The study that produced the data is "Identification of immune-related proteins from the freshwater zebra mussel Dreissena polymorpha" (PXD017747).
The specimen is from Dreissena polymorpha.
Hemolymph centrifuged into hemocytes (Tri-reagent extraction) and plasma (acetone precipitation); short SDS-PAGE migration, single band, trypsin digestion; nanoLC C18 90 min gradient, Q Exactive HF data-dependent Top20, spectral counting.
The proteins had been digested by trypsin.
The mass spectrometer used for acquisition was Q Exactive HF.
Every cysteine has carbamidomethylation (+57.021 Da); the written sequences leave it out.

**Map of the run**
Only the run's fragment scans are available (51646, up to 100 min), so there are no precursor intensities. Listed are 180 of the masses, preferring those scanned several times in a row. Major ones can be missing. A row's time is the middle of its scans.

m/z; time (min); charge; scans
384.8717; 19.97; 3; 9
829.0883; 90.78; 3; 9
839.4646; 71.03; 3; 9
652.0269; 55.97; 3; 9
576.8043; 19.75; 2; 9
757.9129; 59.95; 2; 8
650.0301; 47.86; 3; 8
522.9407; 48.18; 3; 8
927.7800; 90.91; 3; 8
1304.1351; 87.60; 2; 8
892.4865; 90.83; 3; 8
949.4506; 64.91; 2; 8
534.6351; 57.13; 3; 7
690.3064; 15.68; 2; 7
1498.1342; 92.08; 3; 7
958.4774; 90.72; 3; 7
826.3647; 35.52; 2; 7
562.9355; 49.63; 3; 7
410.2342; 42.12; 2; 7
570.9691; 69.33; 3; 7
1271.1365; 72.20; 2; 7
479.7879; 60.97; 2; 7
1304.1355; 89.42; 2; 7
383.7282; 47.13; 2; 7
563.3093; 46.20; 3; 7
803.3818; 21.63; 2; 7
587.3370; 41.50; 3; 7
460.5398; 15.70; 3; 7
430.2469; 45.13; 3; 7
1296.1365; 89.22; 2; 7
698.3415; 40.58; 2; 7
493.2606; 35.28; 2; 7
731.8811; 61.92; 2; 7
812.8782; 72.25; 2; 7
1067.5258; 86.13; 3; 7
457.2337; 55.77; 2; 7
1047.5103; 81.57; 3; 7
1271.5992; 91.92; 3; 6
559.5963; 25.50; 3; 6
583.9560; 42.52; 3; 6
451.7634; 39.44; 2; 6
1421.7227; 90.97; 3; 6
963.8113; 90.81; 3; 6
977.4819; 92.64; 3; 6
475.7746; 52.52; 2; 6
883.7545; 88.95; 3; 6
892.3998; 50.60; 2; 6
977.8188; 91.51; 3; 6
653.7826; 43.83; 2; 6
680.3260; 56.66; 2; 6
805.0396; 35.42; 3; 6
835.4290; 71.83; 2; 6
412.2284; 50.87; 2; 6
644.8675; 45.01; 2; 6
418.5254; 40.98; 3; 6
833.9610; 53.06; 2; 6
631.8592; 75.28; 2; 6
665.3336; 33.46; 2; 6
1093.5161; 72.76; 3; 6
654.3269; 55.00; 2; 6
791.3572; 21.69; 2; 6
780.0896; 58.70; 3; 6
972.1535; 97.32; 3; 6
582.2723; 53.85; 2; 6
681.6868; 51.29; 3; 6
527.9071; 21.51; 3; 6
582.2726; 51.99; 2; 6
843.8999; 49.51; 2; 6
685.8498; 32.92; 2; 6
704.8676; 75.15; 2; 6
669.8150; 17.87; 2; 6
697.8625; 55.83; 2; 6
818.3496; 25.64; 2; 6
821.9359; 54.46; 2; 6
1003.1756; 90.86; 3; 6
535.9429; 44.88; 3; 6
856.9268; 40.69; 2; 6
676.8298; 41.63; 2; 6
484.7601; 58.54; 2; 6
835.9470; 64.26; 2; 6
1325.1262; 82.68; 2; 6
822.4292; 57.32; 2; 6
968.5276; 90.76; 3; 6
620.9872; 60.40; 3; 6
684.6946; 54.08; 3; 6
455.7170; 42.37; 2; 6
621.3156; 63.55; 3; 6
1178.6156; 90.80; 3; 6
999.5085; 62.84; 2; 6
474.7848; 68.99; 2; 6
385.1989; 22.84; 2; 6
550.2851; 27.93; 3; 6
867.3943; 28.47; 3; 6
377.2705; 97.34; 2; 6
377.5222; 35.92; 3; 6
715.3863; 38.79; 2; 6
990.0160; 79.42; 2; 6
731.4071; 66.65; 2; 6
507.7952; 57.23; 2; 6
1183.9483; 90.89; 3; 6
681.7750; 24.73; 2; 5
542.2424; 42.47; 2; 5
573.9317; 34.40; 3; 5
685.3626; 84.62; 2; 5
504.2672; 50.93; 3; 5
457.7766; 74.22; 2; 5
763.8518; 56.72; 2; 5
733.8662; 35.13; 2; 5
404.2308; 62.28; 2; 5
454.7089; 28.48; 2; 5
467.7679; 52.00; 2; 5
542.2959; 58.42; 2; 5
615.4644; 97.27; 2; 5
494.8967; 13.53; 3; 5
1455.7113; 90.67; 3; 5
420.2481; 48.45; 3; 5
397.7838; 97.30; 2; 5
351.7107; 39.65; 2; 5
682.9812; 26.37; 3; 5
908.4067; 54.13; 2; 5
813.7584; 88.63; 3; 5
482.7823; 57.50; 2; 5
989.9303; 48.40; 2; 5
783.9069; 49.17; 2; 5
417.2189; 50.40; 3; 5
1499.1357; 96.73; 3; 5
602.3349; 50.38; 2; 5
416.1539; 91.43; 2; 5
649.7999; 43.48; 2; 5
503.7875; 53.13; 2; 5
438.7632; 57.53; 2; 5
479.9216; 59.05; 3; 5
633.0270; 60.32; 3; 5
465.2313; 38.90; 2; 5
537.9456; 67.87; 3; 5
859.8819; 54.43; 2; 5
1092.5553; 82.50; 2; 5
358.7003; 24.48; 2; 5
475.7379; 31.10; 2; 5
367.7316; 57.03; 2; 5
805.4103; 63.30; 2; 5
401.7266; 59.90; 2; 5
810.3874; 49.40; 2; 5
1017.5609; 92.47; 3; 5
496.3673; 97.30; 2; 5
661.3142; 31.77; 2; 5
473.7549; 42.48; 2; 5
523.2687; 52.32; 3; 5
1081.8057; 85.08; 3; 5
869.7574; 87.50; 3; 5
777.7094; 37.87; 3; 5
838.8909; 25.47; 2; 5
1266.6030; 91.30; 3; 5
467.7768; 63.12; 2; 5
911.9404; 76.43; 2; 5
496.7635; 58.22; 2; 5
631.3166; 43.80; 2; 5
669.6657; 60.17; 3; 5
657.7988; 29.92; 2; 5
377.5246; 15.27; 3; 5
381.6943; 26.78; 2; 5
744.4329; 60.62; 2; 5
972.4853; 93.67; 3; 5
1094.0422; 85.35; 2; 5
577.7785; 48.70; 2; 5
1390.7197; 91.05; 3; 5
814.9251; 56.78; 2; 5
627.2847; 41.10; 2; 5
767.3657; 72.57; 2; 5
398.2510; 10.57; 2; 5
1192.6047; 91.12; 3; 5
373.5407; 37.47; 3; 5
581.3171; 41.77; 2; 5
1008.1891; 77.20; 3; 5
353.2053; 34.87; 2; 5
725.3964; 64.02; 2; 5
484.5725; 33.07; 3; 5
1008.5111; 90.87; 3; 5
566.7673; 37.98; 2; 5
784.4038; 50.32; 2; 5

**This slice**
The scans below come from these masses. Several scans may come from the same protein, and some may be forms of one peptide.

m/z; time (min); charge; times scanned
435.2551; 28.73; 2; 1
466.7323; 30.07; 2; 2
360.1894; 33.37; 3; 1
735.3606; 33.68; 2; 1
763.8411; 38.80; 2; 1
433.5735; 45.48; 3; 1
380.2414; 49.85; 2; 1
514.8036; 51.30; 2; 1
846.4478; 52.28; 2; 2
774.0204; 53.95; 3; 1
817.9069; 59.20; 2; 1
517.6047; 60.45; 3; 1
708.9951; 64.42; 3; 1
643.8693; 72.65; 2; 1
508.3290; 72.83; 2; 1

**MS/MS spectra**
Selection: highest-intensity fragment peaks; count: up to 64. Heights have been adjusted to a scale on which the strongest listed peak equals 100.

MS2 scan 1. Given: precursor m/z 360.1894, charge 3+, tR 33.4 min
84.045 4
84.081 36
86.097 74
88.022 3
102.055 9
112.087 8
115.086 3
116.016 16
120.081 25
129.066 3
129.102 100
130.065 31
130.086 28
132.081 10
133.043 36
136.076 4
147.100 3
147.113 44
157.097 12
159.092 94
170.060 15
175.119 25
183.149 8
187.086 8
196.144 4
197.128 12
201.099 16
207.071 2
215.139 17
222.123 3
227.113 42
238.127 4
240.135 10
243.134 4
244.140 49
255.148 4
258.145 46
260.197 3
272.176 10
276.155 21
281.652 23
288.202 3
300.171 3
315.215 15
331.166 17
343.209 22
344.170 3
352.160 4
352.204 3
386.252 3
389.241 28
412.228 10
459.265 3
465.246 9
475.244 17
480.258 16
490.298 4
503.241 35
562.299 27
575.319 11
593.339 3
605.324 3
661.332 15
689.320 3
Potential peptides:
  SRVCWLEK isolated at M+1 | confident
Peak identities: 147.113 = y1; 276.155 = y2; 389.241 = y3; 575.319 = y4; 244.140 = b2; 343.209 = b3; 503.241 = b4; 689.320 = b5; 129.102 = y1-H2O; 130.086 = y1-NH3; 258.145 = y2-H2O; 227.113 = b2-NH3; 315.215 = a3; 475.244 = a4; 215.139 = int LE-CO; 243.134 = int LE; 272.176 = int WL-CO; 300.171 = int WL; 84.045 = immonium E-H2O; 84.081 = immonium K-NH3; 86.097 = immonium L/I; 102.055 = immonium E; 112.087 = immonium R-NH3; 133.043 = immonium C(cam); 159.092 = immonium W

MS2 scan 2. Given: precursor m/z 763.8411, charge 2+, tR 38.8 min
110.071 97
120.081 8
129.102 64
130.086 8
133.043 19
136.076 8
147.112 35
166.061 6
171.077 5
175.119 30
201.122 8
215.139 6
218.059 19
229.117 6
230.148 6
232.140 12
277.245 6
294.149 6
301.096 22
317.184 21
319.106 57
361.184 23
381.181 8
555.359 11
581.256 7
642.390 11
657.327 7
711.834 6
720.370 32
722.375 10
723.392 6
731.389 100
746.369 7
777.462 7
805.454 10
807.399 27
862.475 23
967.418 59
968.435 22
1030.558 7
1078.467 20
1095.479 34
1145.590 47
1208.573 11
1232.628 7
Potential peptides:
  CGTLQCSPYVEGR | confident
Peak identities: 175.119 = y1; 232.140 = y2; 361.184 = y3; 720.370 = y6; 807.399 = y7; 1095.479 = y9; 1208.573 = y10; 218.059 = b2; 319.106 = b3; 1078.467 = y9-NH3; 301.096 = b3-H2O; 133.043 = a1; 136.076 = immonium Y

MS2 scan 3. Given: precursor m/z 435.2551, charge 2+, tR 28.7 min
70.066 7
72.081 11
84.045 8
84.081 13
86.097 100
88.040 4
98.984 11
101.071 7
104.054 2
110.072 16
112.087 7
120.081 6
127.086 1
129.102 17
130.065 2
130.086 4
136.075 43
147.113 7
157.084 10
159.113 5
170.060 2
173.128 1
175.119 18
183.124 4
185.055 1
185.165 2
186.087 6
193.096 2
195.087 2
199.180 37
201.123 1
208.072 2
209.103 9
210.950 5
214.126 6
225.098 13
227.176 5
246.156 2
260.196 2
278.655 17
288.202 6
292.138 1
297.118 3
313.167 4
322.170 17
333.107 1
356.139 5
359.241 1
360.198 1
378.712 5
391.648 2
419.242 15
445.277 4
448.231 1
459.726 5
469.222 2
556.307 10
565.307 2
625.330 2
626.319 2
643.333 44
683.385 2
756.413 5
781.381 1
Potential peptides:
  LISHMLR | confident
Peak identities: 175.119 = y1; 288.202 = y2; 419.242 = y3; 278.655 = y4++; 643.333 = y5; 322.170 = y5++; 756.413 = y6; 378.712 = y6++; 227.176 = b2; 313.167 = y5-H2O++; 199.180 = a2; 173.128 = int IS-CO; 201.123 = int IS; 225.098 = int SH; 356.139 = int SHM; 469.222 = int ISHM; 86.097 = immonium L/I; 104.054 = immonium M; 110.072 = immonium H; 112.087 = immonium R-NH3

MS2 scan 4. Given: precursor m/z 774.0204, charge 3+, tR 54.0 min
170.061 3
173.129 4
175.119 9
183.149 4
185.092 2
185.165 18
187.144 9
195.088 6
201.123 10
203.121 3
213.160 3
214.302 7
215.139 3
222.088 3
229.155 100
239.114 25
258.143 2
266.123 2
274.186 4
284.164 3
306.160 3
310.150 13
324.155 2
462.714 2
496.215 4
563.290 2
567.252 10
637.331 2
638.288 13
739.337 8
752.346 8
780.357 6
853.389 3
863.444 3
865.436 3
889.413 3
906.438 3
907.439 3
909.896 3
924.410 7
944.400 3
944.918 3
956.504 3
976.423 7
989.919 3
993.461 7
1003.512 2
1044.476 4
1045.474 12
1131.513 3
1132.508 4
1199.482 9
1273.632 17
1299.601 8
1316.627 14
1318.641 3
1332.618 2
Potential peptides:
  THAGEAATNACDPLSHQGCIPL | confident
Peak identities: 229.155 = y2; 239.114 = b2; 310.150 = b3; 496.215 = b5; 567.252 = b6; 638.288 = b7; 739.337 = b8; 853.389 = b9; 924.410 = b10; 462.714 = b10++; 1199.482 = b12; 909.896 = b18++; 989.919 = b19++; 173.129 = int LS-CO; 201.123 = int LS; 266.123 = int HQ; 563.290 = int PLSHQ

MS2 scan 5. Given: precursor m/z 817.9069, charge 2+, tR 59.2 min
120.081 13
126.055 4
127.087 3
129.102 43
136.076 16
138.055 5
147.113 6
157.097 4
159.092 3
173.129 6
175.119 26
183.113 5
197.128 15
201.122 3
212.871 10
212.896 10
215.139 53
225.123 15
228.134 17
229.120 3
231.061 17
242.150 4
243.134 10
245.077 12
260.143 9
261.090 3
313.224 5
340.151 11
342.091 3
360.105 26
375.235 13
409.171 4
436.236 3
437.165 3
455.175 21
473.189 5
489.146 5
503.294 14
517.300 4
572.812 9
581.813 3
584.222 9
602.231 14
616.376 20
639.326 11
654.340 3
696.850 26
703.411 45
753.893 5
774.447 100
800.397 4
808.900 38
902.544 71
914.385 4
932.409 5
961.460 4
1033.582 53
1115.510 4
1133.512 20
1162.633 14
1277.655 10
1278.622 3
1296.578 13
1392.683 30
Potential peptides:
  EIDDEMKASLQSLR | likely
Peak identities: 175.119 = y1; 375.235 = y3; 503.294 = y4; 616.376 = y5; 703.411 = y6; 774.447 = y7; 902.544 = y8; 1033.582 = y9; 517.300 = y9++; 1162.633 = y10; 581.813 = y10++; 1277.655 = y11; 639.326 = y11++; 1392.683 = y12; 696.850 = y12++; 243.134 = b2; 473.189 = b4; 602.231 = b5; 932.409 = b8; 572.812 = y10-H2O++; 225.123 = b2-H2O; 340.151 = b3-H2O; 455.175 = b4-H2O; 584.222 = b5-H2O; 914.385 = b8-H2O; 215.139 = a2; 808.900 = precursor-H2O++; 173.129 = int SL-CO; 183.113 = int SL-H2O; 201.122 = int SL; 229.120 = int ID; 231.061 = int DD; 242.150 = int LQ; 245.077 = int DE; 260.143 = int MK; 261.090 = int EM; 342.091 = int DDE-H2O; 360.105 = int DDE

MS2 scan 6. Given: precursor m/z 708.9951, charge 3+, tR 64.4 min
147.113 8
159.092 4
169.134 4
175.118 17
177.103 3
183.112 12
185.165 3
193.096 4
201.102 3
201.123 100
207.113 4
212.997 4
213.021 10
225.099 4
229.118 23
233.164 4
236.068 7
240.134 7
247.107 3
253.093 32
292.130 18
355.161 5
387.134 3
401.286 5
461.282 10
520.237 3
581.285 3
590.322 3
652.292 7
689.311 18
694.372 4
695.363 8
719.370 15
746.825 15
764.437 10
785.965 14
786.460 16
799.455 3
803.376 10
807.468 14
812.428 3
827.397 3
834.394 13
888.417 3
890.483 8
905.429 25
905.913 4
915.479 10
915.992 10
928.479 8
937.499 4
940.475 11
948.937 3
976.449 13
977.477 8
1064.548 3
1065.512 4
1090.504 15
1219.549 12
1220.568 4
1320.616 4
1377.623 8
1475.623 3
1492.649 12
Potential peptides: none found

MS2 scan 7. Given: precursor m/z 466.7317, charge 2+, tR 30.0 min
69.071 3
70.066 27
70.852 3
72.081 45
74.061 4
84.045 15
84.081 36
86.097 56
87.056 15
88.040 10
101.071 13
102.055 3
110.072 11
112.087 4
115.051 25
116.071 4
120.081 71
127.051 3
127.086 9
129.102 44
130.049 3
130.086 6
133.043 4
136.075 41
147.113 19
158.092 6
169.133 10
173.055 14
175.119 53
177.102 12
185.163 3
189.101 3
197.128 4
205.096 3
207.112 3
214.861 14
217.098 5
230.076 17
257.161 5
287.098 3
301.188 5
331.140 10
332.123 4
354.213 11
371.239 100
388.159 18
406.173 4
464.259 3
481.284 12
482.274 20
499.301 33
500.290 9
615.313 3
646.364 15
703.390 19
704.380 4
Potential peptides: no confident match

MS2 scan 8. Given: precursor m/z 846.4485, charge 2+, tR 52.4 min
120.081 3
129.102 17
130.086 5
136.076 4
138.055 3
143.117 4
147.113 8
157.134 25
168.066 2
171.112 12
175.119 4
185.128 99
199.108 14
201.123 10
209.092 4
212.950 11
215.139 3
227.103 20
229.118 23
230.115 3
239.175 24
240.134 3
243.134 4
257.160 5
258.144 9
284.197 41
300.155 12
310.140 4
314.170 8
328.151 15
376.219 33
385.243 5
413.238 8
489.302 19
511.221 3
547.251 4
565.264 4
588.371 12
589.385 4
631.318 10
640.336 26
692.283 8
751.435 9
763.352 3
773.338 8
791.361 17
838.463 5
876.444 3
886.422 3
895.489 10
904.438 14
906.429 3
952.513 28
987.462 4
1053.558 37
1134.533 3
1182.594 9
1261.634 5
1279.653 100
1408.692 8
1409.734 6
Potential peptides:
  IAVEPETGGSYVITQK | confident
Peak identities: 147.113 = y1; 376.219 = y3; 489.302 = y4; 588.371 = y5; 751.435 = y6; 838.463 = y7; 895.489 = y8; 952.513 = y9; 1053.558 = y10; 1182.594 = y11; 1279.653 = y12; 640.336 = y12++; 1408.692 = y13; 185.128 = b2; 284.197 = b3; 413.238 = b4; 129.102 = y1-H2O; 130.086 = y1-NH3; 257.160 = y2-H2O; 258.144 = y2-NH3; 1261.634 = y12-H2O; 631.318 = y12-H2O++; 157.134 = a2; 385.243 = a4; 143.117 = int AV-CO; 171.112 = int AV; 199.108 = int EP-CO; 201.123 = int VE-CO; 209.092 = int EP-H2O; 215.139 = int IT; 227.103 = int EP; 229.118 = int VE; 230.115 = int TQ; 300.155 = int AVE; 310.140 = int PET-H2O; 328.151 = int PET; 136.076 = immonium Y

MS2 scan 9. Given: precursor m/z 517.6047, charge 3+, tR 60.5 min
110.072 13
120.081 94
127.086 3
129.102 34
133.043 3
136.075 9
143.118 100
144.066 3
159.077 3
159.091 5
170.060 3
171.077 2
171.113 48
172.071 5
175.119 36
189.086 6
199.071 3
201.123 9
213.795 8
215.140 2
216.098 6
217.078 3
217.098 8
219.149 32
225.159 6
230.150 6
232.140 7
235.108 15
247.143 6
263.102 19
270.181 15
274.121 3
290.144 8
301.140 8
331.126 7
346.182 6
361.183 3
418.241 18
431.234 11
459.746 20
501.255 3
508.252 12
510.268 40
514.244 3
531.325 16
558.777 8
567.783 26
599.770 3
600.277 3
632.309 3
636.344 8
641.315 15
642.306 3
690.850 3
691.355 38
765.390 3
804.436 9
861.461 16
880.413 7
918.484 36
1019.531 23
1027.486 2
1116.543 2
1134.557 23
Potential peptides:
  GIVFDTGGLCIKDR | confident
Peak identities: 175.119 = y1; 290.144 = y2; 418.241 = y3; 531.325 = y4; 691.355 = y5; 346.182 = y5++; 804.436 = y6; 861.461 = y7; 431.234 = y7++; 918.484 = y8; 459.746 = y8++; 1019.531 = y9; 510.268 = y9++; 1134.557 = y10; 567.783 = y10++; 641.315 = y11++; 690.850 = y12++; 171.113 = b2; 270.181 = b3; 1116.543 = y10-H2O; 558.777 = y10-H2O++; 632.309 = y11-H2O++; 143.118 = a2; 159.077 = int TG; 216.098 = int TGG; 219.149 = int VF-CO; 235.108 = int FD-CO; 247.143 = int VF; 263.102 = int FD; 274.121 = int LC; 331.126 = int DTGG; 120.081 = immonium F; 133.043 = immonium C(cam)

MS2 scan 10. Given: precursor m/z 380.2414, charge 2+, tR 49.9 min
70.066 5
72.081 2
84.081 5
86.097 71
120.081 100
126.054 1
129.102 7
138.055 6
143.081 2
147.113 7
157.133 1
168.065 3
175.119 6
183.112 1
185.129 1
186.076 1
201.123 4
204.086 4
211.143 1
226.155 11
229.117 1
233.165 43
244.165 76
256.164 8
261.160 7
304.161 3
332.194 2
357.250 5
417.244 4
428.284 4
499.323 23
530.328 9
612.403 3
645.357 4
Potential peptides:
  FLAALPK | confident
Peak identities: 147.113 = y1; 244.165 = y2; 357.250 = y3; 428.284 = y4; 499.323 = y5; 612.403 = y6; 261.160 = b2; 332.194 = b3; 129.102 = y1-H2O; 226.155 = y2-H2O; 233.165 = a2; 143.081 = int AA; 157.133 = int LA-CO; 185.129 = int LA; 211.143 = int LP; 256.164 = int LAA; 70.066 = immonium P; 84.081 = immonium K-NH3; 86.097 = immonium L/I; 120.081 = immonium F

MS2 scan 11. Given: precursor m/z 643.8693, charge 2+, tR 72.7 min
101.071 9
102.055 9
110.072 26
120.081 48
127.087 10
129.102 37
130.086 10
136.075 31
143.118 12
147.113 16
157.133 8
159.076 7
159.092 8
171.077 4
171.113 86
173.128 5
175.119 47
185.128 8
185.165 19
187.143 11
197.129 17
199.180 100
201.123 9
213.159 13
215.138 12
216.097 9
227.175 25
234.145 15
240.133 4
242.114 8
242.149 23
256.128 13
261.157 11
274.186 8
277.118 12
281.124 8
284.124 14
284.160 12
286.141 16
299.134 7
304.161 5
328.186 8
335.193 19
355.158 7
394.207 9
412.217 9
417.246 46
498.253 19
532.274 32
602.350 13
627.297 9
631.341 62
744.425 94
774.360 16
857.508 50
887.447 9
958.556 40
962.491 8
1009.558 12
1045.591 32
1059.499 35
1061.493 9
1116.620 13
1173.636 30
Potential peptides:
  LGASTLLVDIER | confident
Peak identities: 175.119 = y1; 304.161 = y2; 417.246 = y3; 532.274 = y4; 631.341 = y5; 744.425 = y6; 857.508 = y7; 958.556 = y8; 1045.591 = y9; 1116.620 = y10; 1173.636 = y11; 171.113 = b2; 242.149 = b3; 412.217 = b5-H2O; 143.118 = a2; 159.076 = int AS; 185.165 = int LV-CO; 187.143 = int TL-CO; 197.129 = int TL-H2O; 213.159 = int LV; 215.138 = int TL; 216.097 = int GAS; 328.186 = int LVD; 102.055 = immonium E
Further peaks fit a co-eluting peptide: IIGDIFEYTSK, charge 2, m/z 643.34; its peaks: 147.113 = y1; 227.175 = b2; 234.145 = y2; 335.193 = y3; 498.253 = y4; 627.297 = y5; 887.447 = y7; 1059.499 = y9

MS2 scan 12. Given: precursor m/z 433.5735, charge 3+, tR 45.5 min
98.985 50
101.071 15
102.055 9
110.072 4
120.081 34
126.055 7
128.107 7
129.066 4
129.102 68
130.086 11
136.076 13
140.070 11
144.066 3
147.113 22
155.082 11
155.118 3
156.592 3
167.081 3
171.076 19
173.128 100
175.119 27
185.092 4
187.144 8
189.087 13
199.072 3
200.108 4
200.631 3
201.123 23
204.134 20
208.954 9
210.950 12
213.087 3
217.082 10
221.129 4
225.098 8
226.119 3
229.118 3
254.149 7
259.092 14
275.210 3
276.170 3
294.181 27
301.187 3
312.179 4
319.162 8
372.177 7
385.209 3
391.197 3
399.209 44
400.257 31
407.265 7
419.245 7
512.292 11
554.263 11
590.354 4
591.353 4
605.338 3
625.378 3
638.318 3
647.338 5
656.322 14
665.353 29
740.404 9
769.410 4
Potential peptides:
  ESTLKDLLSHR | confident
Peak identities: 175.119 = y1; 312.179 = y2; 156.592 = y2++; 399.209 = y3; 200.108 = y3++; 512.292 = y4; 625.378 = y5; 740.404 = y6; 217.082 = b2; 199.072 = b2-H2O; 656.322 = b6-H2O; 769.410 = b7-H2O; 385.209 = b7-H2O++; 102.055 = a1; 189.087 = a2; 110.072 = immonium H

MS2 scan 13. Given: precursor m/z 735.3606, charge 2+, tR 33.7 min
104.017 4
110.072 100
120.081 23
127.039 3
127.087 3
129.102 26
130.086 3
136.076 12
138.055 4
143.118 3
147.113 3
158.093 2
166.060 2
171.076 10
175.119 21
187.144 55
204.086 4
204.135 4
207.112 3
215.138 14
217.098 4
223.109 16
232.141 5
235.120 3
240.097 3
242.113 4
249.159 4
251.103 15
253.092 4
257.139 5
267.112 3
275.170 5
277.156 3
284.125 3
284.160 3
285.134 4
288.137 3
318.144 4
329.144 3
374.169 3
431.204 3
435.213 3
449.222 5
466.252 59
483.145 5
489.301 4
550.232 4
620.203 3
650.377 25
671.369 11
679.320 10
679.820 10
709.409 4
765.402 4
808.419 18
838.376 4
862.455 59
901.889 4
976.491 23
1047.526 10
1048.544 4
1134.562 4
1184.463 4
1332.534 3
Potential peptides:
  FSTSANPDAIPHGR | confident
Peak identities: 175.119 = y1; 232.141 = y2; 466.252 = y4; 650.377 = y6; 765.402 = y7; 862.455 = y8; 976.491 = y9; 1047.526 = y10; 1134.562 = y11; 158.093 = y1-NH3; 449.222 = y4-NH3; 217.098 = b2-H2O; 318.144 = b3-H2O; 207.112 = a2; 235.120 = int PH; 284.125 = int PDA; 374.169 = int TSAN; 110.072 = immonium H; 120.081 = immonium F

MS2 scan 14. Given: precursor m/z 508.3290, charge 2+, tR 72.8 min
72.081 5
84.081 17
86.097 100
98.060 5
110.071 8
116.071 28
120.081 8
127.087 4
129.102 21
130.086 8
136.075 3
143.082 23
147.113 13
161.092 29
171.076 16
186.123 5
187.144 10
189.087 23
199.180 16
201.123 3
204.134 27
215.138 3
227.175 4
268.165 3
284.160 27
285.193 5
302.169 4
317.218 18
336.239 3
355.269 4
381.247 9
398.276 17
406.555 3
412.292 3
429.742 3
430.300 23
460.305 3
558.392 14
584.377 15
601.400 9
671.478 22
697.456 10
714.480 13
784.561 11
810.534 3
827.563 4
Potential peptides:
  STLIK[Carbamyl]LLGK | probable
Peak identities: 147.113 = y1; 204.134 = y2; 317.218 = y3; 430.300 = y4; 601.400 = y5; 714.480 = y6; 827.563 = y7; 189.087 = b2; 302.169 = b3; 129.102 = y1-H2O; 130.086 = y1-NH3; 186.123 = y2-H2O; 412.292 = y4-H2O; 584.377 = y5-NH3; 697.456 = y6-NH3; 810.534 = y7-NH3; 171.076 = b2-H2O; 284.160 = b3-H2O; 161.092 = a2; 187.144 = int TL-CO; 199.180 = int LI-CO; 215.138 = int TL; 227.175 = int LI; 285.193 = int IK[Carbamyl]; 398.276 = int LIK[Carbamyl]; 84.081 = immonium K-NH3; 86.097 = immonium L/I

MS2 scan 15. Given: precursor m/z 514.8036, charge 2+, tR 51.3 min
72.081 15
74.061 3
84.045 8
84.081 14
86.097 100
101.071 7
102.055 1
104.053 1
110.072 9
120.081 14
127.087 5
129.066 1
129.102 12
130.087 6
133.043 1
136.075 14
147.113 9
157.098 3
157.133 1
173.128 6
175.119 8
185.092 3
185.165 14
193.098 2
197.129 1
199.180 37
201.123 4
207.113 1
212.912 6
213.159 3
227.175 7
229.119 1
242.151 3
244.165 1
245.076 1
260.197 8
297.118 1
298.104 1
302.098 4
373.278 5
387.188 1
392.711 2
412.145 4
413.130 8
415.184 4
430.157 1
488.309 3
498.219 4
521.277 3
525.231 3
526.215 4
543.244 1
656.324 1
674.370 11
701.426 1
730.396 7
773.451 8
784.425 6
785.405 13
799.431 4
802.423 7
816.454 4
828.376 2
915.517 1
Potential peptides:
  IIQGEDLLK | confident
Peak identities: 147.113 = y1; 260.197 = y2; 373.278 = y3; 488.309 = y4; 674.370 = y6; 802.423 = y7; 915.517 = y8; 227.175 = b2; 656.324 = b6; 129.102 = y1-H2O; 130.087 = y1-NH3; 784.425 = y7-H2O; 785.405 = y7-NH3; 392.711 = y7-H2O++; 199.180 = a2; 201.123 = int DL-CO; 229.119 = int DL; 242.151 = int IQ; 245.076 = int ED; 302.098 = int GED; 415.184 = int GEDL; 430.157 = int QGED; 84.045 = immonium E-H2O; 84.081 = immonium K-NH3; 86.097 = immonium L/I; 101.071 = immonium Q; 102.055 = immonium E

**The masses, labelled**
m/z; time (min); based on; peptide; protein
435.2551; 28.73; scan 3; LISHMLR; Bleomycin hydrolase (A0A9D4ND52)
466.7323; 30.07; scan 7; not assigned; -
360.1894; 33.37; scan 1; SRVCWLEK isolated at M+1; a variant or close relative of C-type lectin domain-containing protein (A0A9D4CWV8)
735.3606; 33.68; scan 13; FSTSANPDAIPHGR; EGF-like domain-containing protein (A0A9D4J7F9)
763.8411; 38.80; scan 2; CGTLQCSPYVEGR; Short-chain collagen C4-like (A0A9D4KSC2)
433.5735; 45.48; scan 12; ESTLKDLLSHR; Beta-lactamase-related domain-containing protein (A0A9D4QUP4)
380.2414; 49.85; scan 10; FLAALPK; Dyp-type peroxidase C-terminal domain-containing protein (A0A9D4BSD4)
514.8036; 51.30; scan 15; IIQGEDLLK; Cytosol aminopeptidase domain-containing protein (A0A9D4DXI0)
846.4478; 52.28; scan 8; IAVEPETGGSYVITQK; Dyp-type peroxidase C-terminal domain-containing protein (A0A9D4BSD4)
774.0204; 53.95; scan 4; THAGEAATNACDPLSHQGCIPL; Beta-lactamase-related domain-containing protein (A0A9D4QUP4)
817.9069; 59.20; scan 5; EIDDEMKASLQSLR (uncertain); -
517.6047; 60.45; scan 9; GIVFDTGGLCIKDR; Cytosol aminopeptidase domain-containing protein (A0A9D4DXI0)
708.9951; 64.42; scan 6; not assigned; -
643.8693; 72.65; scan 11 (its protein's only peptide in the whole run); LGASTLLVDIER; Deoxyribose-phosphate aldolase (A0A9D4HVP5) (rests on one peptide)
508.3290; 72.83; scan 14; STLIK[Carbamyl]LLGK; C-type lectin domain-containing protein (A0A9D4CWV8)

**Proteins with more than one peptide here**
- Scans 1 and 14: 2 peptides of C-type lectin domain-containing protein (DPMN_039978, A0A9D4CWV8) or of its close relatives.
- Scans 4 and 12: 2 peptides of Beta-lactamase-related domain-containing protein (DPMN_117232, A0A9D4QUP4). These scans cover residues 127-137 and 530-551 of its 551 residues.
- Scans 8 and 10: 2 peptides of Dyp-type peroxidase C-terminal domain-containing protein (DPMN_065845, A0A9D4BSD4). These scans cover residues 196-202 and 241-256 of its 384 residues.
- Scans 9 and 15: 2 peptides of Cytosol aminopeptidase domain-containing protein (DPMN_170265, A0A9D4DXI0). These scans cover residues 210-218 and 257-270 of its 503 residues.